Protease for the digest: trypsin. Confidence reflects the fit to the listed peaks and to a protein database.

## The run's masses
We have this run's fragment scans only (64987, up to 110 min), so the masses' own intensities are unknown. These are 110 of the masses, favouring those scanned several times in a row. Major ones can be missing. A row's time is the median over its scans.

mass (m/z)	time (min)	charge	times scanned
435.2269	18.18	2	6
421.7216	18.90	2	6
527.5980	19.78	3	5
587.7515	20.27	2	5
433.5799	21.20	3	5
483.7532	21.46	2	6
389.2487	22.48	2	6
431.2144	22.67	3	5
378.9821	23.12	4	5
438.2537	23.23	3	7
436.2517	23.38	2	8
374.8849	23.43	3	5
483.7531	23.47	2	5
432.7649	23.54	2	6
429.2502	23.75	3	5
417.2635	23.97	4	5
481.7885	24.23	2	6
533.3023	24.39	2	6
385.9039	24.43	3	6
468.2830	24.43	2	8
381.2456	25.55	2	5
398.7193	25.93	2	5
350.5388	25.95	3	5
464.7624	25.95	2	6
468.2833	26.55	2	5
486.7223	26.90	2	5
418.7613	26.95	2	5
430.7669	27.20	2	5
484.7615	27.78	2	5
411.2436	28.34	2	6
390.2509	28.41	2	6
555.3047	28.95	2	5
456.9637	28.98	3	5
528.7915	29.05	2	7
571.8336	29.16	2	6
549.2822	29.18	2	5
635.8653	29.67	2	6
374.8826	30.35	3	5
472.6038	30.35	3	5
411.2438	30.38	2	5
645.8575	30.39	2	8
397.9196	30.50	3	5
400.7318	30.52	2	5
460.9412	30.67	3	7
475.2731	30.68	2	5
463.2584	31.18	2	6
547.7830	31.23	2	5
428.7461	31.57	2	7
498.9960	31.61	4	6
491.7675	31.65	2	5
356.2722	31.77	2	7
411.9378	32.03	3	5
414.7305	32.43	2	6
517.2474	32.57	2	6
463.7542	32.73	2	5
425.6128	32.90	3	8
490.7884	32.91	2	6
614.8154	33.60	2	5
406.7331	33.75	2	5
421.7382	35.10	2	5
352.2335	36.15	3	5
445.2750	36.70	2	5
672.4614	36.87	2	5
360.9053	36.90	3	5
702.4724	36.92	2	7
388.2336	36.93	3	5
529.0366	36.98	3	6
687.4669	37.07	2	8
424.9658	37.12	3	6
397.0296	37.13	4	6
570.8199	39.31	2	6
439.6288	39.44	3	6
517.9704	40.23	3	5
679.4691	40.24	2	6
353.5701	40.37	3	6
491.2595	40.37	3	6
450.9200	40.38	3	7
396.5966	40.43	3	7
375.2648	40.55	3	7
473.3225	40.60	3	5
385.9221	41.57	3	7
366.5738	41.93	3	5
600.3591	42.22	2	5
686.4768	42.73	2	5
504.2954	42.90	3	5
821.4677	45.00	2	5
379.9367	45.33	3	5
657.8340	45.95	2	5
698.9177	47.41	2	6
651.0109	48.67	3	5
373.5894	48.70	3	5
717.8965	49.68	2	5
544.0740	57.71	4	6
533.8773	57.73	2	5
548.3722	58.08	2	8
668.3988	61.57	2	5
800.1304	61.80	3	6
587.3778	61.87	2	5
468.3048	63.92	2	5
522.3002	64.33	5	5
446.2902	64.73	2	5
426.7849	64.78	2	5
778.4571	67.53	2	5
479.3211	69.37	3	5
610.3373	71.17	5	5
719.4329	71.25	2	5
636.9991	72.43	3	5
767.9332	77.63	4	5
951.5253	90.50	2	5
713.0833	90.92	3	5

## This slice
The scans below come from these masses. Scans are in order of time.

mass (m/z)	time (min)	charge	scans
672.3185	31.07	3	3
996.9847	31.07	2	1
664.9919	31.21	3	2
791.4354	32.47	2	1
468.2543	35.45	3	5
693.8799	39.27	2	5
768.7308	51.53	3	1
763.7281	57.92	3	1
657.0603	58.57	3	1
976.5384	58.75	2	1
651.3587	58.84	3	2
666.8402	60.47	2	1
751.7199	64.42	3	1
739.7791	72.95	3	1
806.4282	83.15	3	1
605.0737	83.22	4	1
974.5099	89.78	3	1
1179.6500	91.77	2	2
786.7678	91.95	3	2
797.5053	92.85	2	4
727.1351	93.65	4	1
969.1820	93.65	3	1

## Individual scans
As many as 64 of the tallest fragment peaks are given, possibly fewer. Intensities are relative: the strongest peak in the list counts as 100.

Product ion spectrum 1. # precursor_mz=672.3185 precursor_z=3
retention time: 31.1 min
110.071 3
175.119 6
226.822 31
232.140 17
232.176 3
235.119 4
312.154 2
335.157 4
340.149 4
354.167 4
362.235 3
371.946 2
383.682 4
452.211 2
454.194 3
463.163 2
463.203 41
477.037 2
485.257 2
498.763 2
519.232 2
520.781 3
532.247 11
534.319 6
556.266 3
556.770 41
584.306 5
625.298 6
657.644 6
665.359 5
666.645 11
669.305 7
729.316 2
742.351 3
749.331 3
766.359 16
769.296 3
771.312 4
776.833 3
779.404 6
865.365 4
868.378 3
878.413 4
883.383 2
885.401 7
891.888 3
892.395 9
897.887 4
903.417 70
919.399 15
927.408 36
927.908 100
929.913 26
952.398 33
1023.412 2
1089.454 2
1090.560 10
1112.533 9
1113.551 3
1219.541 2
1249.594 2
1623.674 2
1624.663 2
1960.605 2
Best match: [+304.2071]-GTAMNPVDHPHGGGEGR, carrying a sodium ion in place of a proton (+21.982 Da) at an undetermined site
Probability correct: 90%
Runners-up: none
Annotation:
110.071 3 <Imm-H>
175.119 6 <y1>
226.822 31 <?>
232.140 17 <y2>
232.176 3 <?>
235.119 4 <?>
312.154 2 <?>
335.157 4 <y7++>
340.149 4 <?>
354.167 4 <?>
362.235 3 <b1>
371.946 2 <?>
383.682 4 <y8++>
452.211 2 <y9++>
454.194 3 <?>
463.163 2 <?>
463.203 41 <?>
477.037 2 <?>
485.257 2 <?>
498.763 2 <?>
519.232 2 <?>
520.781 3 <?>
532.247 11 <y6>
534.319 6 <b3>
556.266 3 <?>
556.770 41 <?>
584.306 5 <?>
625.298 6 <b9++>
657.644 6 <?>
665.359 5 <b4>
666.645 11 <precursor-NH3+++>
669.305 7 <y7>
729.316 2 <?>
742.351 3 <b11++>
749.331 3 <y8-NH3>
766.359 16 <y8>
769.296 3 <?>
771.312 4 <?>
776.833 3 <y15++>
779.404 6 <b5>
865.365 4 <?>
868.378 3 <?>
878.413 4 <?>
883.383 2 <?>
885.401 7 <y9-H2O>
891.888 3 <?>
892.395 9 <?>
897.887 4 <?>
903.417 70 <y9>
919.399 15 <?>
927.408 36 <?>
927.908 100 <?>
929.913 26 <?>
952.398 33 <?>
1023.412 2 <?>
1089.454 2 <?>
1090.560 10 <?>
1112.533 9 <b8>
1113.551 3 <?>
1219.541 2 <?>
1249.594 2 <b9>
1623.674 2 <?>
1624.663 2 <?>
1960.605 2 <?>

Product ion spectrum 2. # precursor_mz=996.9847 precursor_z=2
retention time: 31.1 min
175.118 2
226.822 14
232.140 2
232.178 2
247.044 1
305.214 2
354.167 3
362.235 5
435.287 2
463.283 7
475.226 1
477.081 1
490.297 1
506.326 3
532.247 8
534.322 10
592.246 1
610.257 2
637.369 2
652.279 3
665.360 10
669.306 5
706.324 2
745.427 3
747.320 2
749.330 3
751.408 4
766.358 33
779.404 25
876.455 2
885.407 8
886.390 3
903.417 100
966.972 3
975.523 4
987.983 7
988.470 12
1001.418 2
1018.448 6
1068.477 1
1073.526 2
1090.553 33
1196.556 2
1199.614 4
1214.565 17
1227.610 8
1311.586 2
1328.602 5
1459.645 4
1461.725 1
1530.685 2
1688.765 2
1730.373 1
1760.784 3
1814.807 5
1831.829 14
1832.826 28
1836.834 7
Relative to scan 1, the neutral mass is about 21.98 Da lighter. Recurring here: scan 1's b4, b5, y1, y2, y6, y7, y8 and y9. Shifted by that mass: scan 1's b8 to 1090.55, b9 to 1227.61.
Best match: [+304.2071]-GTAMNPVDHPHGGGEGR
Probability correct: 99%
Runners-up: none
Annotation:
175.118 2 <y1>
226.822 14 <?>
232.140 2 <y2>
232.178 2 <?>
247.044 1 <?>
305.214 2 <tag ion>
354.167 3 <?>
362.235 5 <b1>
435.287 2 <a2>
463.283 7 <b2>
475.226 1 <y5>
477.081 1 <?>
490.297 1 <?>
506.326 3 <a3>
532.247 8 <y6>
534.322 10 <b3>
592.246 1 <?>
610.257 2 <?>
637.369 2 <a4>
652.279 3 <y7-NH3>
665.360 10 <b4>
669.306 5 <y7>
706.324 2 <?>
745.427 3 <?>
747.320 2 <?>
749.330 3 <y8-NH3>
751.408 4 <a5>
766.358 33 <y8>
779.404 25 <b5>
876.455 2 <b6>
885.407 8 <y9-H2O>
886.390 3 <y9-NH3>
903.417 100 <y9>
966.972 3 <?>
975.523 4 <b7>
987.983 7 <precursor-H2O++>
988.470 12 <precursor-NH3++>
1001.418 2 <y10-NH3>
1018.448 6 <y10>
1068.477 1 <?>
1073.526 2 <b8-NH3>
1090.553 33 <b8>
1196.556 2 <y12-H2O>
1199.614 4 <a9>
1214.565 17 <y12>
1227.610 8 <b9>
1311.586 2 <y13-NH3>
1328.602 5 <y13>
1459.645 4 <y14>
1461.725 1 <b11>
1530.685 2 <y15>
1688.765 2 <?>
1730.373 1 <?>
1760.784 3 <?>
1814.807 5 <?>
1831.829 14 <?>
1832.826 28 <?>
1836.834 7 <?>

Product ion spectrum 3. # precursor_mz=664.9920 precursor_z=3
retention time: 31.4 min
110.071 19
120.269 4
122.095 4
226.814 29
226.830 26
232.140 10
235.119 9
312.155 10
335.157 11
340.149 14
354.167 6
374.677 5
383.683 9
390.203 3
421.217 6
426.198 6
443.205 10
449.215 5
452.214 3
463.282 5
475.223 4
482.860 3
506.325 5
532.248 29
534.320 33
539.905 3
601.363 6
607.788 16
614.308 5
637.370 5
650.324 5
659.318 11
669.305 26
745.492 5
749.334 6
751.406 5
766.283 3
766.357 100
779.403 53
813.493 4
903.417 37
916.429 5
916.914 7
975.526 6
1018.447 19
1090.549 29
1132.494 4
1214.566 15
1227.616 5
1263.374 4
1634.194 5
The same neutral mass as scan 2, in a different charge state and at about the same time. Shared peaks include scan 2's y2, y5, y6, y7, y8, y9, y10 and y12.
Best match: [+304.2071]-GTAMNPVDHPHGGGEGR
Probability correct: 99%
Runners-up: none
Annotation:
110.071 19 <Imm-H>
120.269 4 <?>
122.095 4 <?>
226.814 29 <?>
226.830 26 <?>
232.140 10 <y2>
235.119 9 <internal-HP>
312.155 10 <internal-PVD>
335.157 11 <y7++>
340.149 14 <?>
354.167 6 <?>
374.677 5 <y8-H2O++>
383.683 9 <y8++>
390.203 3 <?>
421.217 6 <?>
426.198 6 <internal-NPVD>
443.205 10 <y9-H2O++>
449.215 5 <internal-PVDH>
452.214 3 <y9++>
463.282 5 <b2>
475.223 4 <y5>
482.860 3 <?>
506.325 5 <a3>
532.248 29 <y6>
534.320 33 <b3>
539.905 3 <?>
601.363 6 <?>
607.788 16 <y12++>
614.308 5 <b9++>
637.370 5 <?>
650.324 5 <?>
659.318 11 <precursor-NH3+++>
669.305 26 <y7>
745.492 5 <?>
749.334 6 <y8-NH3>
751.406 5 <a5>
766.283 3 <?>
766.357 100 <y8>
779.403 53 <b5>
813.493 4 <?>
903.417 37 <y9>
916.429 5 <?>
916.914 7 <?>
975.526 6 <b7>
1018.447 19 <y10>
1090.549 29 <b8>
1132.494 4 <?>
1214.566 15 <y12>
1227.616 5 <b9>
1263.374 4 <?>
1634.194 5 <?>

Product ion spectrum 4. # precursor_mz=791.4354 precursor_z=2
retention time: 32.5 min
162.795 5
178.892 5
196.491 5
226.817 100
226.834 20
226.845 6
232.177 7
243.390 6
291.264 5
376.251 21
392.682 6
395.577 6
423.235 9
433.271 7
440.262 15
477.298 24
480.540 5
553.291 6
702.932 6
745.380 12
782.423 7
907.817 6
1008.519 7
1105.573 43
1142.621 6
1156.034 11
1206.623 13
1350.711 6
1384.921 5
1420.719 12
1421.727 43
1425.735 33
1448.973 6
Best match: [+304.2071]-ATPPQSGAQPPAR
Probability correct: 90%
Runners-up: none
Annotation:
162.795 5 <?>
178.892 5 <?>
196.491 5 <?>
226.817 100 <?>
226.834 20 <?>
226.845 6 <?>
232.177 7 <?>
243.390 6 <?>
291.264 5 <?>
376.251 21 <b1>
392.682 6 <?>
395.577 6 <?>
423.235 9 <y4-NH3>
433.271 7 <?>
440.262 15 <y4>
477.298 24 <b2>
480.540 5 <?>
553.291 6 <y11++>
702.932 6 <?>
745.380 12 <?>
782.423 7 <?>
907.817 6 <?>
1008.519 7 <y10>
1105.573 43 <y11>
1142.621 6 <b9>
1156.034 11 <?>
1206.623 13 <y12>
1350.711 6 <?>
1384.921 5 <?>
1420.719 12 <?>
1421.727 43 <?>
1425.735 33 <?>
1448.973 6 <?>

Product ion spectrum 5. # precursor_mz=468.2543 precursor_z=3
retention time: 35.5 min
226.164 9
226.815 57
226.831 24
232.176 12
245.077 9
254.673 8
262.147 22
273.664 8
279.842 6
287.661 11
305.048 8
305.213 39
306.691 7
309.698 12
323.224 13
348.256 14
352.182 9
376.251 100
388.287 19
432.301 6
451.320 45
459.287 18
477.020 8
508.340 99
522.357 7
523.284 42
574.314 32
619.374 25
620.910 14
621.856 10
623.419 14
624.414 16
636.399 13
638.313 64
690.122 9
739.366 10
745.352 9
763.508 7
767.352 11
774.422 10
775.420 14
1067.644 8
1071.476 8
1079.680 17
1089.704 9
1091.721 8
Best match: [+304.2071]-AM[+15.9949]DEQGK[+304.2071]
Probability correct: 99%
Runners-up: none
Annotation:
226.164 9 <y1++>
226.815 57 <?>
226.831 24 <?>
232.176 12 <?>
245.077 9 <internal-DE>
254.673 8 <y2++>
262.147 22 <?>
273.664 8 <?>
279.842 6 <?>
287.661 11 <?>
305.048 8 <?>
305.213 39 <tag ion>
306.691 7 <?>
309.698 12 <?>
323.224 13 <?>
348.256 14 <a1>
352.182 9 <?>
376.251 100 <b1>
388.287 19 <?>
432.301 6 <?>
451.320 45 <y1>
459.287 18 <b2-CH4SO>
477.020 8 <?>
508.340 99 <y2>
522.357 7 <?>
523.284 42 <b2>
574.314 32 <b3-CH4SO>
619.374 25 <y3-NH3>
620.910 14 <?>
621.856 10 <?>
623.419 14 <?>
624.414 16 <?>
636.399 13 <y3>
638.313 64 <b3>
690.122 9 <?>
739.366 10 <?>
745.352 9 <?>
763.508 7 <?>
767.352 11 <b4>
774.422 10 <?>
775.420 14 <?>
1067.644 8 <?>
1071.476 8 <?>
1079.680 17 <?>
1089.704 9 <?>
1091.721 8 <?>

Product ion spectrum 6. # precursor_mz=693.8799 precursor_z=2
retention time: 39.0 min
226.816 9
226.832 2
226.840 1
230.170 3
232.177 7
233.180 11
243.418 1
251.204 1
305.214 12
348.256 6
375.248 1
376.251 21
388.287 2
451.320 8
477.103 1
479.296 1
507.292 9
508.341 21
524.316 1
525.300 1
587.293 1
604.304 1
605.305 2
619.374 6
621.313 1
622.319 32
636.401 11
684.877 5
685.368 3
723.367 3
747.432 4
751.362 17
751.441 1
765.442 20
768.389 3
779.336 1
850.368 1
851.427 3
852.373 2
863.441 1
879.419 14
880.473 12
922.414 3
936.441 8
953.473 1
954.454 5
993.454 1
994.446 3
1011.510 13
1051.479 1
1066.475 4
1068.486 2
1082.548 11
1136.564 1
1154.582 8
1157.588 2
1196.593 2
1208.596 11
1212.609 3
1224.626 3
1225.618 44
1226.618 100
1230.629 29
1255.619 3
Relative to scan 5, the neutral mass is about 16.00 Da lighter. The peaks in common include scan 5's b1, y1, y2 and y3. Shifted by that mass: scan 5's b2 to 507.29, b3 to 622.32, b4 to 751.36.
Best match: [+304.2071]-AMDEQGK[+304.2071]
Probability correct: 99%
Runners-up: none
Annotation:
226.816 9 <?>
226.832 2 <?>
226.840 1 <?>
230.170 3 <?>
232.177 7 <?>
233.180 11 <?>
243.418 1 <?>
251.204 1 <?>
305.214 12 <tag ion>
348.256 6 <a1>
375.248 1 <?>
376.251 21 <b1>
388.287 2 <?>
451.320 8 <y1>
477.103 1 <?>
479.296 1 <a2>
507.292 9 <b2>
508.341 21 <y2>
524.316 1 <?>
525.300 1 <?>
587.293 1 <?>
604.304 1 <b3-H2O>
605.305 2 <?>
619.374 6 <y3-NH3>
621.313 1 <?>
622.319 32 <b3>
636.401 11 <y3>
684.877 5 <precursor-H2O++>
685.368 3 <precursor-NH3++>
723.367 3 <a4>
747.432 4 <y4-H2O>
751.362 17 <b4>
751.441 1 <?>
765.442 20 <y4>
768.389 3 <?>
779.336 1 <?>
850.368 1 <?>
851.427 3 <a5>
852.373 2 <?>
863.441 1 <y5-NH3>
879.419 14 <b5>
880.473 12 <y5>
922.414 3 <?>
936.441 8 <b6>
953.473 1 <?>
954.454 5 <?>
993.454 1 <?>
994.446 3 <?>
1011.510 13 <y6>
1051.479 1 <?>
1066.475 4 <?>
1068.486 2 <?>
1082.548 11 <?>
1136.564 1 <?>
1154.582 8 <?>
1157.588 2 <?>
1196.593 2 <?>
1208.596 11 <?>
1212.609 3 <?>
1224.626 3 <?>
1225.618 44 <?>
1226.618 100 <?>
1230.629 29 <?>
1255.619 3 <?>

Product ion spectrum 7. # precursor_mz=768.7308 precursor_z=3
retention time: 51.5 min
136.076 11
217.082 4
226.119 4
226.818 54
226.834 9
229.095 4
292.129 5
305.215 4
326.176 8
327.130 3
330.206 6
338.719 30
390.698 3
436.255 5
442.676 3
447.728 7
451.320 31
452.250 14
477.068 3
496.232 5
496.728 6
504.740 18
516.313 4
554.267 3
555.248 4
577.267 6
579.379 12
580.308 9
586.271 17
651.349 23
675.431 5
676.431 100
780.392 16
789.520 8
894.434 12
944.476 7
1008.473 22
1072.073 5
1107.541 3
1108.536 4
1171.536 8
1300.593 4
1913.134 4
Best match: [+304.2071]-M[+15.9949]QAENNYQSELPQK[+304.2071]
Probability correct: 65%
Runners-up: [+304.2071]-M[+15.9949]QAENNYQSEIPQK[+304.2071], 35%
The I/L forms fit the peaks equally well.
Annotation for the first candidate:
136.076 11 <Imm-Y>
217.082 4 <internal-SE>
226.119 4 <internal-PQ>
226.818 54 <?>
226.834 9 <?>
229.095 4 <internal-NN>
292.129 5 <internal-YQ>
305.215 4 <tag ion>
326.176 8 <?>
327.130 3 <?>
330.206 6 <y3-NH3++>
338.719 30 <y3++>
390.698 3 <?>
436.255 5 <?>
442.676 3 <?>
447.728 7 <?>
451.320 31 <y1>
452.250 14 <b1>
477.068 3 <?>
496.232 5 <?>
496.728 6 <?>
504.740 18 <?>
516.313 4 <b2-CH4SO>
554.267 3 <?>
555.248 4 <?>
577.267 6 <?>
579.379 12 <y2>
580.308 9 <b2>
586.271 17 <?>
651.349 23 <b3>
675.431 5 <?>
676.431 100 <y3>
780.392 16 <b4>
789.520 8 <y4>
894.434 12 <b5>
944.476 7 <b6-CH4SO>
1008.473 22 <b6>
1072.073 5 <?>
1107.541 3 <b7-CH4SO>
1108.536 4 <b7-CH4SO M+1>
1171.536 8 <b7>
1300.593 4 <?>
1913.134 4 <?>

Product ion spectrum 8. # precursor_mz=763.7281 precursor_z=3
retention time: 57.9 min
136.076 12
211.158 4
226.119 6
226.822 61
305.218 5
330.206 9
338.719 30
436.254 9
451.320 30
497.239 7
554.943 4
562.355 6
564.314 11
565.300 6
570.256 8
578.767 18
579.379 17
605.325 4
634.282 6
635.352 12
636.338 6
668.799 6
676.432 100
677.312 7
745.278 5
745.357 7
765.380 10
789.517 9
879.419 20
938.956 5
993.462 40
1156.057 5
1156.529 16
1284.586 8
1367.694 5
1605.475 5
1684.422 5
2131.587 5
Best match: [+304.2071]-MQ[+0.9840]AENNYQSELPQK[+304.2071]
Probability correct: 50%
Runners-up: [+304.2071]-MQ[+0.9840]AENNYQSEIPQK[+304.2071], 25%; [+304.2071]-MQAEN[+0.9840]NYQSELPQK[+304.2071], 15%
Annotation for the first candidate:
136.076 12 <Imm-Y>
211.158 4 <?>
226.119 6 <internal-PQ>
226.822 61 <?>
305.218 5 <?>
330.206 9 <y3-NH3++>
338.719 30 <y3++>
436.254 9 <b1>
451.320 30 <y1>
497.239 7 <?>
554.943 4 <?>
562.355 6 <y2-NH3>
564.314 11 <?>
565.300 6 <b2>
570.256 8 <?>
578.767 18 <?>
579.379 17 <y2>
605.325 4 <?>
634.282 6 <?>
635.352 12 <?>
636.338 6 <b3>
668.799 6 <?>
676.432 100 <y3>
677.312 7 <?>
745.278 5 <?>
745.357 7 <?>
765.380 10 <b4>
789.517 9 <y4>
879.419 20 <b5>
938.956 5 <?>
993.462 40 <b6>
1156.057 5 <?>
1156.529 16 <b7>
1284.586 8 <b8>
1367.694 5 <?>
1605.475 5 <?>
1684.422 5 <?>
2131.587 5 <?>

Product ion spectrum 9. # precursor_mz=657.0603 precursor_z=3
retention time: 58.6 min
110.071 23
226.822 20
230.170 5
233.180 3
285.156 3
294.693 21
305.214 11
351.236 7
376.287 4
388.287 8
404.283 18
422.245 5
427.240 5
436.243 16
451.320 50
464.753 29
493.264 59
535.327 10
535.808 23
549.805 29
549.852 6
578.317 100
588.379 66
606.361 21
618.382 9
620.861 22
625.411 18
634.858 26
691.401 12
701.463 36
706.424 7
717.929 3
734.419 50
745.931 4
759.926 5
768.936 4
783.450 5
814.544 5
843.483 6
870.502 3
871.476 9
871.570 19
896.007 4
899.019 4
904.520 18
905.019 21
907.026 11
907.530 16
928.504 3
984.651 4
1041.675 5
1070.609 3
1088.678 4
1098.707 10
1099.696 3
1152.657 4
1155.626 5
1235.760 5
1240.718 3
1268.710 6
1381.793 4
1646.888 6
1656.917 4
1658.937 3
Best match: [+304.2071]-VMAQHGGLGIIHK[+304.2071]
Probability correct: 99%
Runners-up: none
Annotation:
110.071 23 <Imm-H>
226.822 20 <?>
230.170 5 <?>
233.180 3 <?>
285.156 3 <internal-GGLG>
294.693 21 <y2++>
305.214 11 <tag ion>
351.236 7 <y3++>
376.287 4 <a1>
388.287 8 <?>
404.283 18 <b1>
422.245 5 <?>
427.240 5 <b5-H2O++>
436.243 16 <b5++>
451.320 50 <y1>
464.753 29 <b6++>
493.264 59 <b7++>
535.327 10 <b2>
535.808 23 <?>
549.805 29 <b8++>
549.852 6 <y8++>
578.317 100 <b9++>
588.379 66 <y2>
606.361 21 <b3>
618.382 9 <y9++>
620.861 22 <?>
625.411 18 <?>
634.858 26 <b10++>
691.401 12 <b11++>
701.463 36 <y3>
706.424 7 <a4>
717.929 3 <y11++>
734.419 50 <b4>
745.931 4 <?>
759.926 5 <b12++>
768.936 4 <?>
783.450 5 <y12++>
814.544 5 <y4>
843.483 6 <a5>
870.502 3 <?>
871.476 9 <b5>
871.570 19 <y5>
896.007 4 <?>
899.019 4 <?>
904.520 18 <?>
905.019 21 <?>
907.026 11 <?>
907.530 16 <?>
928.504 3 <b6>
984.651 4 <y6>
1041.675 5 <y7>
1070.609 3 <?>
1088.678 4 <?>
1098.707 10 <?>
1099.696 3 <?>
1152.657 4 <?>
1155.626 5 <b9>
1235.760 5 <y9>
1240.718 3 <a10>
1268.710 6 <b10>
1381.793 4 <b11>
1646.888 6 <?>
1656.917 4 <?>
1658.937 3 <?>

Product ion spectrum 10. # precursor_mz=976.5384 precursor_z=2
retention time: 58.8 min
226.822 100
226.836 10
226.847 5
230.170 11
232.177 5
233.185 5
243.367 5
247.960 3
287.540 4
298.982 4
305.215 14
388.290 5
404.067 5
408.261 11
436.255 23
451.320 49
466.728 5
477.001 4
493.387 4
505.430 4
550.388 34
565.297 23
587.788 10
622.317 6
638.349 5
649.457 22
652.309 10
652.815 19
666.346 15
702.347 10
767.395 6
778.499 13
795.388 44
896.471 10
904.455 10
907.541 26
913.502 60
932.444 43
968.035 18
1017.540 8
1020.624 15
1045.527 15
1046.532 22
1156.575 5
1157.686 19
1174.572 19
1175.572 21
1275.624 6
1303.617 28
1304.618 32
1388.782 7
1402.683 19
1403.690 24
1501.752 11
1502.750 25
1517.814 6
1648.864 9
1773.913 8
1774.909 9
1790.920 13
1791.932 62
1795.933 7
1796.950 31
Best match: [+304.2071]-METEHIEEVVK[+304.2071]
Probability correct: 99%
Runners-up: none
Annotation:
226.822 100 <?>
226.836 10 <?>
226.847 5 <?>
230.170 11 <?>
232.177 5 <?>
233.185 5 <?>
243.367 5 <?>
247.960 3 <?>
287.540 4 <?>
298.982 4 <?>
305.215 14 <tag ion>
388.290 5 <?>
404.067 5 <?>
408.261 11 <a1>
436.255 23 <b1>
451.320 49 <y1>
466.728 5 <b5++>
477.001 4 <?>
493.387 4 <?>
505.430 4 <?>
550.388 34 <y2>
565.297 23 <b2>
587.788 10 <b7++>
622.317 6 <?>
638.349 5 <a3>
649.457 22 <y3>
652.309 10 <b8++>
652.815 19 <?>
666.346 15 <b3>
702.347 10 <?>
767.395 6 <a4>
778.499 13 <y4>
795.388 44 <b4>
896.471 10 <?>
904.455 10 <a5>
907.541 26 <y5>
913.502 60 <?>
932.444 43 <b5>
968.035 18 <?>
1017.540 8 <a6>
1020.624 15 <y6>
1045.527 15 <b6>
1046.532 22 <?>
1156.575 5 <?>
1157.686 19 <y7>
1174.572 19 <b7>
1175.572 21 <b7 M+1>
1275.624 6 <a8>
1303.617 28 <b8>
1304.618 32 <b8 M+1>
1388.782 7 <?>
1402.683 19 <b9>
1403.690 24 <b9 M+1>
1501.752 11 <b10>
1502.750 25 <?>
1517.814 6 <?>
1648.864 9 <?>
1773.913 8 <?>
1774.909 9 <?>
1790.920 13 <?>
1791.932 62 <?>
1795.933 7 <?>
1796.950 31 <?>

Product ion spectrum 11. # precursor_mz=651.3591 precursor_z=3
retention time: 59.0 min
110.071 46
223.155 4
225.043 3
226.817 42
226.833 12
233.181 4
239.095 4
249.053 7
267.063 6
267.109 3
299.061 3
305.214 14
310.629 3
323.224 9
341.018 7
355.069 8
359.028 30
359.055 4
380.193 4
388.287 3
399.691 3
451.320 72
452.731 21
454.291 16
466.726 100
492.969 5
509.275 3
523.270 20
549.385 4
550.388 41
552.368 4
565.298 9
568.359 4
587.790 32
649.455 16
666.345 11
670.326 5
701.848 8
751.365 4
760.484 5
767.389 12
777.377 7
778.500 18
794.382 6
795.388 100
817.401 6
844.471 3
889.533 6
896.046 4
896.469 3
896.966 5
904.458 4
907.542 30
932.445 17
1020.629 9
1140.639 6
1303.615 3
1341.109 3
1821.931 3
Same neutral mass as scan 10, at another charge and at about the same time. The peaks in common include scan 10's b7++, b8, y1, y2, y3, y4, y5 and y6.
Best match: [+304.2071]-METEHIEEVVK[+304.2071]
Probability correct: 99%
Runners-up: none
Annotation:
110.071 46 <Imm-H>
223.155 4 <?>
225.043 3 <?>
226.817 42 <?>
226.833 12 <?>
233.181 4 <?>
239.095 4 <?>
249.053 7 <?>
267.063 6 <?>
267.109 3 <internal-EH>
299.061 3 <?>
305.214 14 <tag ion>
310.629 3 <?>
323.224 9 <?>
341.018 7 <?>
355.069 8 <?>
359.028 30 <?>
359.055 4 <?>
380.193 4 <internal-EHI>
388.287 3 <?>
399.691 3 <?>
451.320 72 <y1>
452.731 21 <?>
454.291 16 <?>
466.726 100 <b5++>
492.969 5 <?>
509.275 3 <?>
523.270 20 <b6++>
549.385 4 <?>
550.388 41 <y2>
552.368 4 <?>
565.298 9 <b2>
568.359 4 <?>
587.790 32 <b7++>
649.455 16 <y3>
666.345 11 <b3>
670.326 5 <?>
701.848 8 <b9++>
751.365 4 <?>
760.484 5 <y4-H2O>
767.389 12 <a4>
777.377 7 <b4-H2O>
778.500 18 <y4>
794.382 6 <?>
795.388 100 <b4>
817.401 6 <?>
844.471 3 <?>
889.533 6 <y5-H2O>
896.046 4 <?>
896.469 3 <?>
896.966 5 <?>
904.458 4 <a5>
907.542 30 <y5>
932.445 17 <b5>
1020.629 9 <y6>
1140.639 6 <?>
1303.615 3 <b8>
1341.109 3 <?>
1821.931 3 <?>

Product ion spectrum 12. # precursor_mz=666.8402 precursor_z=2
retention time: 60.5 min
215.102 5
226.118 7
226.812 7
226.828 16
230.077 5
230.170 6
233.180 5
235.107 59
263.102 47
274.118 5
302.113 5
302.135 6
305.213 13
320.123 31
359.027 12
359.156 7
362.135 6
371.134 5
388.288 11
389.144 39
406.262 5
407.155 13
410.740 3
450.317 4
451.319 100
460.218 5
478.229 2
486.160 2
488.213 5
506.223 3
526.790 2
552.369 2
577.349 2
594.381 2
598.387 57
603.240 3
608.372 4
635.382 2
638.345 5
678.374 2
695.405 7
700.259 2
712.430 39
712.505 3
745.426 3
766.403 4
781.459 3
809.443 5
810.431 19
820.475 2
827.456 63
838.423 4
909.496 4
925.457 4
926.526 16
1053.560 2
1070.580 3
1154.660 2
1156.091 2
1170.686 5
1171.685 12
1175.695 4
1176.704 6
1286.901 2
Best match: DFGSVDNFK[+304.2071]
Probability correct: 99%
Runners-up: none
Annotation:
215.102 5 <internal-VD>
226.118 7 <?>
226.812 7 <?>
226.828 16 <?>
230.077 5 <internal-DN>
230.170 6 <?>
233.180 5 <?>
235.107 59 <a2>
263.102 47 <b2>
274.118 5 <?>
302.113 5 <b3-H2O>
302.135 6 <internal-SVD>
305.213 13 <tag ion>
320.123 31 <b3>
359.027 12 <?>
359.156 7 <internal-GSVD>
362.135 6 <?>
371.134 5 <?>
388.288 11 <?>
389.144 39 <b4-H2O>
406.262 5 <?>
407.155 13 <b4>
410.740 3 <?>
450.317 4 <?>
451.319 100 <y1>
460.218 5 <?>
478.229 2 <a5>
486.160 2 <?>
488.213 5 <b5-H2O>
506.223 3 <b5>
526.790 2 <y7-H2O++>
552.369 2 <?>
577.349 2 <?>
594.381 2 <?>
598.387 57 <y2>
603.240 3 <b6-H2O>
608.372 4 <?>
635.382 2 <?>
638.345 5 <?>
678.374 2 <?>
695.405 7 <y3-NH3>
700.259 2 <?>
712.430 39 <y3>
712.505 3 <?>
745.426 3 <?>
766.403 4 <?>
781.459 3 <?>
809.443 5 <y4-H2O>
810.431 19 <y4-NH3>
820.475 2 <?>
827.456 63 <y4>
838.423 4 <?>
909.496 4 <y5-NH3>
925.457 4 <?>
926.526 16 <y5>
1053.560 2 <y7-NH3>
1070.580 3 <y7>
1154.660 2 <?>
1156.091 2 <?>
1170.686 5 <?>
1171.685 12 <?>
1175.695 4 <?>
1176.704 6 <?>
1286.901 2 <?>

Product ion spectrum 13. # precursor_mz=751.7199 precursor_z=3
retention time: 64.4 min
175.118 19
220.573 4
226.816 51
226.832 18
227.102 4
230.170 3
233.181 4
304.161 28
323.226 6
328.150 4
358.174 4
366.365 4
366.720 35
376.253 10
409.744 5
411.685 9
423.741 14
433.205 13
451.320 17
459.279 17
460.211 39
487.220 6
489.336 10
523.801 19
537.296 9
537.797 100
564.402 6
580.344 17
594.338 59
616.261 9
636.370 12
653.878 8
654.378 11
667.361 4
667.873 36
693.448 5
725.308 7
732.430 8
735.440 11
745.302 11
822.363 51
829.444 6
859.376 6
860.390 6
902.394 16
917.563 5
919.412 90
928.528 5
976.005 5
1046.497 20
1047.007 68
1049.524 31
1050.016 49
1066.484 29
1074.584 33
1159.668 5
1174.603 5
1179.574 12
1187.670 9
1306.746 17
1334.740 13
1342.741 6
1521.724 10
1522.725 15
Best match: [+304.2071]-VRGDNVEIFPPYEEER
Probability correct: 99%
Runners-up: none
Annotation:
175.118 19 <y1>
220.573 4 <?>
226.816 51 <?>
226.832 18 <?>
227.102 4 <?>
230.170 3 <?>
233.181 4 <?>
304.161 28 <y2>
323.226 6 <?>
328.150 4 <?>
358.174 4 <internal-PPY>
366.365 4 <?>
366.720 35 <b4++>
376.253 10 <?>
409.744 5 <?>
411.685 9 <y6++>
423.741 14 <b5++>
433.205 13 <y3>
451.320 17 <?>
459.279 17 <?>
460.211 39 <y7++>
487.220 6 <internal-PPYE>
489.336 10 <?>
523.801 19 <?>
537.296 9 <?>
537.797 100 <b7++>
564.402 6 <?>
580.344 17 <?>
594.338 59 <b8++>
616.261 9 <internal-PPYEE>
636.370 12 <?>
653.878 8 <?>
654.378 11 <?>
667.361 4 <?>
667.873 36 <b9++>
693.448 5 <?>
725.308 7 <y5>
732.430 8 <b4>
735.440 11 <?>
745.302 11 <internal-PPYEEE>
822.363 51 <y6>
829.444 6 <b5-NH3>
859.376 6 <?>
860.390 6 <?>
902.394 16 <y7-NH3>
917.563 5 <?>
919.412 90 <y7>
928.528 5 <?>
976.005 5 <?>
1046.497 20 <?>
1047.007 68 <?>
1049.524 31 <?>
1050.016 49 <?>
1066.484 29 <y8>
1074.584 33 <b7>
1159.668 5 <a8>
1174.603 5 <?>
1179.574 12 <y9>
1187.670 9 <b8>
1306.746 17 <a9>
1334.740 13 <b9>
1342.741 6 <?>
1521.724 10 <y12>
1522.725 15 <y12 M+1>

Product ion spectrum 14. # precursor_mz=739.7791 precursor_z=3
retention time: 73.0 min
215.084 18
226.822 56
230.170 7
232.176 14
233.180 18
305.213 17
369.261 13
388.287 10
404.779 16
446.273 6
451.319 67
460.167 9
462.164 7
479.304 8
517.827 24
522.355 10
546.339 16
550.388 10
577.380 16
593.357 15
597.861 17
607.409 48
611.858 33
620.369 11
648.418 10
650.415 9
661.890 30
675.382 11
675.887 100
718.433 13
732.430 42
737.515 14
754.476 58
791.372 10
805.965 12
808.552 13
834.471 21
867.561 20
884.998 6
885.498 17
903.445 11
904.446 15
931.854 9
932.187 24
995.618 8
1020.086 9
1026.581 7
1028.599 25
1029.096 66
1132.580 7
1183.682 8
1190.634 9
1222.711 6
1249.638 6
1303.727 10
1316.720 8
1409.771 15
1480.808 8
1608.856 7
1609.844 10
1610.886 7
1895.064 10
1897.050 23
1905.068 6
Best match: [+304.2071]-K[+304.2071]APEGMQIFGVK[+304.2071]
Probability correct: 99%
Runners-up: none
Annotation:
215.084 18 <?>
226.822 56 <?>
230.170 7 <?>
232.176 14 <?>
233.180 18 <?>
305.213 17 <tag ion>
369.261 13 <b1++>
388.287 10 <?>
404.779 16 <b2++>
446.273 6 <?>
451.319 67 <y1>
460.167 9 <?>
462.164 7 <?>
479.304 8 <?>
517.827 24 <b4++>
522.355 10 <?>
546.339 16 <b5++>
550.388 10 <y2>
577.380 16 <?>
593.357 15 <?>
597.861 17 <?>
607.409 48 <y3>
611.858 33 <b6++>
620.369 11 <?>
648.418 10 <?>
650.415 9 <?>
661.890 30 <?>
675.382 11 <?>
675.887 100 <b7++>
718.433 13 <?>
732.430 42 <b8++>
737.515 14 <b1>
754.476 58 <y4>
791.372 10 <?>
805.965 12 <b9++>
808.552 13 <b2>
834.471 21 <b10++>
867.561 20 <y5>
884.998 6 <?>
885.498 17 <?>
903.445 11 <?>
904.446 15 <?>
931.854 9 <?>
932.187 24 <?>
995.618 8 <y6>
1020.086 9 <?>
1026.581 7 <?>
1028.599 25 <?>
1029.096 66 <?>
1132.580 7 <?>
1183.682 8 <y8>
1190.634 9 <?>
1222.711 6 <b6>
1249.638 6 <?>
1303.727 10 <?>
1316.720 8 <?>
1409.771 15 <y10>
1480.808 8 <y11>
1608.856 7 <?>
1609.844 10 <?>
1610.886 7 <?>
1895.064 10 <?>
1897.050 23 <?>
1905.068 6 <?>

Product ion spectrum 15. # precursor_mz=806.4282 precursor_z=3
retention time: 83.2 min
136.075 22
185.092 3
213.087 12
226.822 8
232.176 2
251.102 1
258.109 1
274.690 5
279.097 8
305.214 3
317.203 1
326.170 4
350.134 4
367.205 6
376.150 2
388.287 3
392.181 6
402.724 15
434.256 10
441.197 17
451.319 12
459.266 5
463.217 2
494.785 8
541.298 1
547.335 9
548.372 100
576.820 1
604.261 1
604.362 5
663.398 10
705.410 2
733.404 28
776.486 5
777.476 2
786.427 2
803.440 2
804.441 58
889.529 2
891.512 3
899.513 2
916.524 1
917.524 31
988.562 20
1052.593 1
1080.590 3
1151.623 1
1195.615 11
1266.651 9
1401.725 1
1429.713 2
Best match: [+304.2071]-EIGEALYDAYPDLDPK[+304.2071]
Probability correct: 99%
Runners-up: none
Annotation:
136.075 22 <Imm-Y>
185.092 3 <internal-PD-CO>
213.087 12 <internal-PD>
226.822 8 <?>
232.176 2 <?>
251.102 1 <internal-YD-CO>
258.109 1 <internal-GEA>
274.690 5 <y2++>
279.097 8 <internal-YD>
305.214 3 <tag ion>
317.203 1 <?>
326.170 4 <internal-PDL>
350.134 4 <internal-YDA>
367.205 6 <?>
376.150 2 <internal-YPD>
388.287 3 <?>
392.181 6 <internal-LYD>
402.724 15 <?>
434.256 10 <b1>
441.197 17 <internal-PDLD>
451.319 12 <y1>
459.266 5 <?>
463.217 2 <internal-ALYD>
494.785 8 <y6++>
541.298 1 <?>
547.335 9 <b2>
548.372 100 <y2>
576.820 1 <?>
604.261 1 <?>
604.362 5 <b3>
663.398 10 <y3>
705.410 2 <a4>
733.404 28 <b4>
776.486 5 <y4>
777.476 2 <?>
786.427 2 <b5-H2O>
803.440 2 <?>
804.441 58 <b5>
889.529 2 <a6>
891.512 3 <y5>
899.513 2 <b6-H2O>
916.524 1 <?>
917.524 31 <b6>
988.562 20 <y6>
1052.593 1 <a7>
1080.590 3 <b7>
1151.623 1 <y7>
1195.615 11 <b8>
1266.651 9 <b9>
1401.725 1 <a10>
1429.713 2 <b10>

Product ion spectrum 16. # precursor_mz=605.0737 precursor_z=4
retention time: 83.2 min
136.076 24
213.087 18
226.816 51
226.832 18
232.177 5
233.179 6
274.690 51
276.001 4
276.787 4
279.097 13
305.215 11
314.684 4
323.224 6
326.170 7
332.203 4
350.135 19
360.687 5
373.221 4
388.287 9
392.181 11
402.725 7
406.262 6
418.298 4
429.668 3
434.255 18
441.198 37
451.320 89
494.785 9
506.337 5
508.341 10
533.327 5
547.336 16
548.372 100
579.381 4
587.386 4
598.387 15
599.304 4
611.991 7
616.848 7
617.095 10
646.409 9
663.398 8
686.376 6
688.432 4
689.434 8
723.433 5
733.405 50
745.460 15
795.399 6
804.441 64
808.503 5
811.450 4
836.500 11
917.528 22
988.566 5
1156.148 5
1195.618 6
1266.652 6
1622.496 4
Same neutral mass as scan 15, at another charge and at about the same time. Recurring here: that scan's b8, b9, y1, y2, y2++, y3, y6 and y6++.
Best match: [+304.2071]-EIGEALYDAYPDLDPK[+304.2071]
Probability correct: 99%
Runners-up: none
Annotation:
136.076 24 <Imm-Y>
213.087 18 <internal-PD>
226.816 51 <?>
226.832 18 <?>
232.177 5 <?>
233.179 6 <?>
274.690 51 <y2++>
276.001 4 <?>
276.787 4 <?>
279.097 13 <internal-YD>
305.215 11 <tag ion>
314.684 4 <?>
323.224 6 <?>
326.170 7 <internal-PDL>
332.203 4 <y3++>
350.135 19 <internal-YDA>
360.687 5 <?>
373.221 4 <?>
388.287 9 <?>
392.181 11 <internal-LYD>
402.725 7 <?>
406.262 6 <a1>
418.298 4 <?>
429.668 3 <?>
434.255 18 <b1>
441.198 37 <internal-PDLD>
451.320 89 <y1>
494.785 9 <y6++>
506.337 5 <?>
508.341 10 <?>
533.327 5 <?>
547.336 16 <b2>
548.372 100 <y2>
579.381 4 <?>
587.386 4 <?>
598.387 15 <?>
599.304 4 <?>
611.991 7 <?>
616.848 7 <?>
617.095 10 <?>
646.409 9 <?>
663.398 8 <y3>
686.376 6 <?>
688.432 4 <?>
689.434 8 <?>
723.433 5 <?>
733.405 50 <b4>
745.460 15 <?>
795.399 6 <?>
804.441 64 <b5>
808.503 5 <?>
811.450 4 <?>
836.500 11 <?>
917.528 22 <b6>
988.566 5 <y6>
1156.148 5 <?>
1195.618 6 <b8>
1266.652 6 <b9>
1622.496 4 <?>

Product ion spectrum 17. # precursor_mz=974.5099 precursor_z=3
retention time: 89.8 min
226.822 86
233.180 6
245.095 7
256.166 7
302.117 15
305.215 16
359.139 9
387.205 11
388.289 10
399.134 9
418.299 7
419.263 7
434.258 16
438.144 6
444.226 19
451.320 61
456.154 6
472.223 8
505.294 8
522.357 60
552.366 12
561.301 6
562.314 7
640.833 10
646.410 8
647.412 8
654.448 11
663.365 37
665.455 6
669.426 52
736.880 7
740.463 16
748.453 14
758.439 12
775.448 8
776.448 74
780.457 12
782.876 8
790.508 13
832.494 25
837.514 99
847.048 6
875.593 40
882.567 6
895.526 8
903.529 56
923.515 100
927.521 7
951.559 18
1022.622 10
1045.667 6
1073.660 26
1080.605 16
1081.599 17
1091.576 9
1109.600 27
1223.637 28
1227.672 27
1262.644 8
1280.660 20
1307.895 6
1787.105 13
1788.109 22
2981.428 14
Best match: [+304.2071]-EAGTIFWNGPM[+15.9949]GIFENPAFAK[+304.2071]
Probability correct: 99%
Runners-up: none
Annotation:
226.822 86 <?>
233.180 6 <?>
245.095 7 <internal-PM[+15.9949]>
256.166 7 <?>
302.117 15 <internal-GPM[+15.9949]>
305.215 16 <tag ion>
359.139 9 <internal-GPM[+15.9949]G>
387.205 11 <internal-PAFA>
388.289 10 <?>
399.134 9 <?>
418.299 7 <?>
419.263 7 <y5++>
434.258 16 <b1>
438.144 6 <?>
444.226 19 <?>
451.320 61 <y1>
456.154 6 <?>
472.223 8 <?>
505.294 8 <b2>
522.357 60 <y2>
552.366 12 <?>
561.301 6 <?>
562.314 7 <b3>
640.833 10 <?>
646.410 8 <?>
647.412 8 <?>
654.448 11 <?>
663.365 37 <b4>
665.455 6 <?>
669.426 52 <y3>
736.880 7 <?>
740.463 16 <y4>
748.453 14 <a5>
758.439 12 <b5-H2O>
775.448 8 <?>
776.448 74 <b5>
780.457 12 <?>
782.876 8 <?>
790.508 13 <?>
832.494 25 <?>
837.514 99 <y5>
847.048 6 <?>
875.593 40 <?>
882.567 6 <?>
895.526 8 <a6>
903.529 56 <?>
923.515 100 <b6>
927.521 7 <?>
951.559 18 <y6>
1022.622 10 <?>
1045.667 6 <?>
1073.660 26 <?>
1080.605 16 <y7>
1081.599 17 <a7>
1091.576 9 <b7-H2O>
1109.600 27 <b7>
1223.637 28 <b8>
1227.672 27 <y8>
1262.644 8 <b9-H2O>
1280.660 20 <b9>
1307.895 6 <?>
1787.105 13 <?>
1788.109 22 <?>
2981.428 14 <?>

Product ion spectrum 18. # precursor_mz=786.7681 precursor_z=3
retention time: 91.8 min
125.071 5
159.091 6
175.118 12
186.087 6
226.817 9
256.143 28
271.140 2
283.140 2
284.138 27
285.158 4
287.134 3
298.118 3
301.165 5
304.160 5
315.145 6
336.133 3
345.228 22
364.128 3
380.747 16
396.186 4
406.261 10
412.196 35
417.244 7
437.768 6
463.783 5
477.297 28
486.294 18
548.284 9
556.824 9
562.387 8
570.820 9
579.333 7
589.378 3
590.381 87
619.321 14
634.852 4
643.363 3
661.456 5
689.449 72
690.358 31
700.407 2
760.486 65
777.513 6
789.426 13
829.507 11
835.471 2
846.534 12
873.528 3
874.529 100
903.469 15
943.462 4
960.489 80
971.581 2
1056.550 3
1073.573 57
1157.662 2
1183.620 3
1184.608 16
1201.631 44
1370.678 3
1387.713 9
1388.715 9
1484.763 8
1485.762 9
Best match: [+304.2071]-TALVANPWQLGNVAAMLER
Probability correct: 99%
Runners-up: none
Annotation:
125.071 5 <?>
159.091 6 <Imm-W>
175.118 12 <y1>
186.087 6 <internal-AN>
226.817 9 <?>
256.143 28 <internal-PW-CO>
271.140 2 <internal-GNV>
283.140 2 <internal-ANP>
284.138 27 <internal-PW>
285.158 4 <?>
287.134 3 <y2-NH3>
298.118 3 <?>
301.165 5 <?>
304.160 5 <y2>
315.145 6 <internal-WQ>
336.133 3 <?>
345.228 22 <?>
364.128 3 <?>
380.747 16 <?>
396.186 4 <?>
406.261 10 <b1>
412.196 35 <internal-PWQ>
417.244 7 <y3>
437.768 6 <?>
463.783 5 <?>
477.297 28 <b2>
486.294 18 <?>
548.284 9 <y4>
556.824 9 <?>
562.387 8 <a3>
570.820 9 <?>
579.333 7 <?>
589.378 3 <?>
590.381 87 <b3>
619.321 14 <y5>
634.852 4 <?>
643.363 3 <?>
661.456 5 <a4>
689.449 72 <b4>
690.358 31 <y6>
700.407 2 <?>
760.486 65 <b5>
777.513 6 <?>
789.426 13 <y7>
829.507 11 <?>
835.471 2 <?>
846.534 12 <a6>
873.528 3 <?>
874.529 100 <b6>
903.469 15 <y8>
943.462 4 <y9-NH3>
960.489 80 <y9>
971.581 2 <b7>
1056.550 3 <y10-NH3>
1073.573 57 <y10>
1157.662 2 <b8>
1183.620 3 <y11-H2O>
1184.608 16 <y11-NH3>
1201.631 44 <y11>
1370.678 3 <y12-NH3>
1387.713 9 <y12>
1388.715 9 <y12 M+1>
1484.763 8 <y13>
1485.762 9 <y13 M+1>

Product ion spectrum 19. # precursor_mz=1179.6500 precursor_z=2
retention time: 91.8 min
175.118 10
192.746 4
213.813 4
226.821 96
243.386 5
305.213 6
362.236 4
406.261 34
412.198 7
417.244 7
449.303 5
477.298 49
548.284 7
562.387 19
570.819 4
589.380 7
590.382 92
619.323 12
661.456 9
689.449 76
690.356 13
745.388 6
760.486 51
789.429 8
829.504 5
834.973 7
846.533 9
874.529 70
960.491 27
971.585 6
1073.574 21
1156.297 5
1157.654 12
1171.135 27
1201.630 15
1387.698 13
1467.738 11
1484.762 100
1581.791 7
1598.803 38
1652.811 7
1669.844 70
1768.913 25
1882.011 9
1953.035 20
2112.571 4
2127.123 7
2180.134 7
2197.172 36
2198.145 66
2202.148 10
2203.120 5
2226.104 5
Same neutral mass as scan 18, at another charge and at about the same time. The peaks in common include that scan's y4, y5, y6, y7, y9, y10, y11 and y13.
Best match: [+304.2071]-TALVANPWQLGNVAAMLER
Probability correct: 99%
Runners-up: none
Annotation:
175.118 10 <y1>
192.746 4 <?>
213.813 4 <?>
226.821 96 <?>
243.386 5 <?>
305.213 6 <tag ion>
362.236 4 <?>
406.261 34 <b1>
412.198 7 <internal-PWQ>
417.244 7 <y3>
449.303 5 <a2>
477.298 49 <b2>
548.284 7 <y4>
562.387 19 <a3>
570.819 4 <?>
589.380 7 <?>
590.382 92 <b3>
619.323 12 <y5>
661.456 9 <a4>
689.449 76 <b4>
690.356 13 <y6>
745.388 6 <?>
760.486 51 <b5>
789.429 8 <y7>
829.504 5 <?>
834.973 7 <?>
846.533 9 <a6>
874.529 70 <b6>
960.491 27 <y9>
971.585 6 <b7>
1073.574 21 <y10>
1156.297 5 <?>
1157.654 12 <b8>
1171.135 27 <precursor-NH3++>
1201.630 15 <y11>
1387.698 13 <?>
1467.738 11 <y13-NH3>
1484.762 100 <y13>
1581.791 7 <y14-NH3>
1598.803 38 <y14>
1652.811 7 <y15-NH3>
1669.844 70 <y15>
1768.913 25 <y16>
1882.011 9 <y17>
1953.035 20 <y18>
2112.571 4 <?>
2127.123 7 <?>
2180.134 7 <?>
2197.172 36 <?>
2198.145 66 <?>
2202.148 10 <?>
2203.120 5 <?>
2226.104 5 <?>

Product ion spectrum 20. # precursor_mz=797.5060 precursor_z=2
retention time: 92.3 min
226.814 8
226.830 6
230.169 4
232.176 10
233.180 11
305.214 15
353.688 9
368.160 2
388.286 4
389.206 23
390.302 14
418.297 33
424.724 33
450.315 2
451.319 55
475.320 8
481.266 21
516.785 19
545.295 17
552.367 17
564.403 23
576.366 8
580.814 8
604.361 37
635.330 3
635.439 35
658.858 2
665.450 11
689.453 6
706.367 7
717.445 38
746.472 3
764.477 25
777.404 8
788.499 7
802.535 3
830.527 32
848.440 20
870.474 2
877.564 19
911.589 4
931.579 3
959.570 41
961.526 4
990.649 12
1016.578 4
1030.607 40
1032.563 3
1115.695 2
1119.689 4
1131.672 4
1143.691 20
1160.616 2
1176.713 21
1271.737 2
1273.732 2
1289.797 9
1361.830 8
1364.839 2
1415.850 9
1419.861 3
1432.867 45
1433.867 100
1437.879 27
Best match: [+304.2071]-LGELLEALK[+304.2071]
Probability correct: 99%
Runners-up: none
Annotation:
226.814 8 <?>
226.830 6 <?>
230.169 4 <?>
232.176 10 <?>
233.180 11 <?>
305.214 15 <tag ion>
353.688 9 <?>
368.160 2 <?>
388.286 4 <?>
389.206 23 <?>
390.302 14 <a1>
418.297 33 <b1>
424.724 33 <?>
450.315 2 <?>
451.319 55 <y1>
475.320 8 <b2>
481.266 21 <?>
516.785 19 <?>
545.295 17 <?>
552.367 17 <?>
564.403 23 <y2>
576.366 8 <a3>
580.814 8 <?>
604.361 37 <b3>
635.330 3 <?>
635.439 35 <y3>
658.858 2 <?>
665.450 11 <?>
689.453 6 <a4>
706.367 7 <?>
717.445 38 <b4>
746.472 3 <y4-H2O>
764.477 25 <y4>
777.404 8 <?>
788.499 7 <precursor-H2O++>
802.535 3 <a5>
830.527 32 <b5>
848.440 20 <?>
870.474 2 <?>
877.564 19 <y5>
911.589 4 <?>
931.579 3 <a6>
959.570 41 <b6>
961.526 4 <?>
990.649 12 <y6>
1016.578 4 <?>
1030.607 40 <b7>
1032.563 3 <?>
1115.695 2 <a8>
1119.689 4 <y7>
1131.672 4 <?>
1143.691 20 <b8>
1160.616 2 <?>
1176.713 21 <y8>
1271.737 2 <?>
1273.732 2 <?>
1289.797 9 <?>
1361.830 8 <?>
1364.839 2 <?>
1415.850 9 <?>
1419.861 3 <?>
1432.867 45 <?>
1433.867 100 <?>
1437.879 27 <?>
Probably co-isolated: [+304.2071]-DSAGAAALAGAVGYFVLTK[+304.2071], 3+, precursor 797.46. Ions: y2 552.37, b4 635.33, y3 665.45, b5 706.37, b6 777.40, b7 848.44, y5 911.59, b8 961.53, b9 1032.56, y7 1131.67, b11 1160.62

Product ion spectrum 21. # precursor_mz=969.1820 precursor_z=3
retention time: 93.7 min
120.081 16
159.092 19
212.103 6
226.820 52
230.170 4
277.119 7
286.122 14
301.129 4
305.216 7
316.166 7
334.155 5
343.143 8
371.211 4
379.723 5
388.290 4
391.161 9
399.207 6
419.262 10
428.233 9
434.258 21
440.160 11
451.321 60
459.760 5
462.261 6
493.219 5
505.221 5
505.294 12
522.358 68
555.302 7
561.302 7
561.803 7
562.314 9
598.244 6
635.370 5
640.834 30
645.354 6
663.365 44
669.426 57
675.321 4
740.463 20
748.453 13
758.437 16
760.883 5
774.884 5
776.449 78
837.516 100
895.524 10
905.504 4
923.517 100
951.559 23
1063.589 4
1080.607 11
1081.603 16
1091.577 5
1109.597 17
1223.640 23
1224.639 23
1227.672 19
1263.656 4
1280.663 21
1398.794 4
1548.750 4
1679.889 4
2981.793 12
Against scan 17, this peptide measures about 15.98 Da lighter. The peaks in common include that scan's y2, y3, y4, y5, y5++, y6, y7 and y8.
Best match: [+304.2071]-EAGTIFWNGPMGIFENPAFAK[+304.2071]
Probability correct: 99%
Runners-up: none
Annotation:
120.081 16 <Imm-F>
159.092 19 <Imm-W>
212.103 6 <internal-NP>
226.820 52 <?>
230.170 4 <?>
277.119 7 <internal-FE>
286.122 14 <internal-GPM>
301.129 4 <internal-WN>
305.216 7 <tag ion>
316.166 7 <internal-PAF>
334.155 5 <internal-FW>
343.143 8 <internal-GPMG>
371.211 4 <?>
379.723 5 <?>
388.290 4 <?>
391.161 9 <internal-FEN>
399.207 6 <internal-PMGI>
419.262 10 <y5++>
428.233 9 <?>
434.258 21 <b1>
440.160 11 <?>
451.321 60 <y1>
459.760 5 <?>
462.261 6 <?>
493.219 5 <?>
505.221 5 <internal-FWNG>
505.294 12 <b2>
522.358 68 <y2>
555.302 7 <?>
561.302 7 <?>
561.803 7 <?>
562.314 9 <b3>
598.244 6 <?>
635.370 5 <a4>
640.834 30 <?>
645.354 6 <b4-H2O>
663.365 44 <b4>
669.426 57 <y3>
675.321 4 <internal-PMGIFE>
740.463 20 <y4>
748.453 13 <a5>
758.437 16 <b5-H2O>
760.883 5 <?>
774.884 5 <?>
776.449 78 <b5>
837.516 100 <y5>
895.524 10 <a6>
905.504 4 <b6-H2O>
923.517 100 <b6>
951.559 23 <y6>
1063.589 4 <?>
1080.607 11 <y7>
1081.603 16 <a7>
1091.577 5 <b7-H2O>
1109.597 17 <b7>
1223.640 23 <b8>
1224.639 23 <b8 M+1>
1227.672 19 <y8>
1263.656 4 <?>
1280.663 21 <b9>
1398.794 4 <?>
1548.750 4 <b12-NH3>
1679.889 4 <?>
2981.793 12 <?>

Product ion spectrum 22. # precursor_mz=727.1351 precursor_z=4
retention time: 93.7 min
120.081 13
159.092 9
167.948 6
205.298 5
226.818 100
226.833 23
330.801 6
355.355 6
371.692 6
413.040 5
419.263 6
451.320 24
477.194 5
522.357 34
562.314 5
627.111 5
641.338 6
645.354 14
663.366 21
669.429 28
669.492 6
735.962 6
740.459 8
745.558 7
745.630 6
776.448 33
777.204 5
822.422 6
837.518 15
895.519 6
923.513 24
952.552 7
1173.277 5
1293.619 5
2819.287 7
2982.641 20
Same neutral mass as scan 21, in a different charge state and at about the same time. Recurring here: scan 21's b5, b6, y1, y2, y3, y4, y5 and y5++.
Best match: [+304.2071]-EAGTIFWNGPMGIFENPAFAK[+304.2071]
Probability correct: 90%
Runners-up: none
Annotation:
120.081 13 <Imm-F>
159.092 9 <Imm-W>
167.948 6 <?>
205.298 5 <?>
226.818 100 <?>
226.833 23 <?>
330.801 6 <?>
355.355 6 <?>
371.692 6 <?>
413.040 5 <?>
419.263 6 <y5++>
451.320 24 <y1>
477.194 5 <?>
522.357 34 <y2>
562.314 5 <b3>
627.111 5 <?>
641.338 6 <?>
645.354 14 <b4-H2O>
663.366 21 <b4>
669.429 28 <y3>
669.492 6 <?>
735.962 6 <?>
740.459 8 <y4>
745.558 7 <?>
745.630 6 <?>
776.448 33 <b5>
777.204 5 <?>
822.422 6 <?>
837.518 15 <y5>
895.519 6 <a6>
923.513 24 <b6>
952.552 7 <?>
1173.277 5 <?>
1293.619 5 <?>
2819.287 7 <?>
2982.641 20 <?>

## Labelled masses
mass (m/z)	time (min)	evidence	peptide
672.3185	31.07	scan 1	[+304.2071]-GTAMNPVDHPHGGGEGR, carrying a sodium ion in place of a proton (+21.982 Da) at an undetermined site
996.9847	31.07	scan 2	[+304.2071]-GTAMNPVDHPHGGGEGR
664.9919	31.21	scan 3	[+304.2071]-GTAMNPVDHPHGGGEGR
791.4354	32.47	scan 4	[+304.2071]-ATPPQSGAQPPAR
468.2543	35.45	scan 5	[+304.2071]-AM[+15.9949]DEQGK[+304.2071]
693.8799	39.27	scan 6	[+304.2071]-AMDEQGK[+304.2071]
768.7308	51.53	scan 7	[+304.2071]-M[+15.9949]QAENNYQSELPQK[+304.2071] (I or L uncertain)
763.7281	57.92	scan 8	[+304.2071]-MQ[+0.9840]AENNYQSELPQK[+304.2071] (site uncertain)
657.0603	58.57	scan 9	[+304.2071]-VMAQHGGLGIIHK[+304.2071]
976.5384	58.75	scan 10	[+304.2071]-METEHIEEVVK[+304.2071]
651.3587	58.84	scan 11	[+304.2071]-METEHIEEVVK[+304.2071]
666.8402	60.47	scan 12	DFGSVDNFK[+304.2071]
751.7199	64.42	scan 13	[+304.2071]-VRGDNVEIFPPYEEER
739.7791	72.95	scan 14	[+304.2071]-K[+304.2071]APEGMQIFGVK[+304.2071]
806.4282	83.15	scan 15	[+304.2071]-EIGEALYDAYPDLDPK[+304.2071]
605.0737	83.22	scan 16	[+304.2071]-EIGEALYDAYPDLDPK[+304.2071]
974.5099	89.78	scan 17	[+304.2071]-EAGTIFWNGPM[+15.9949]GIFENPAFAK[+304.2071]
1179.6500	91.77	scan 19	[+304.2071]-TALVANPWQLGNVAAMLER
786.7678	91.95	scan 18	[+304.2071]-TALVANPWQLGNVAAMLER
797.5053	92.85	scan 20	[+304.2071]-LGELLEALK[+304.2071]
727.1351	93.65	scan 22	[+304.2071]-EAGTIFWNGPMGIFENPAFAK[+304.2071]
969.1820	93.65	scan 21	[+304.2071]-EAGTIFWNGPMGIFENPAFAK[+304.2071]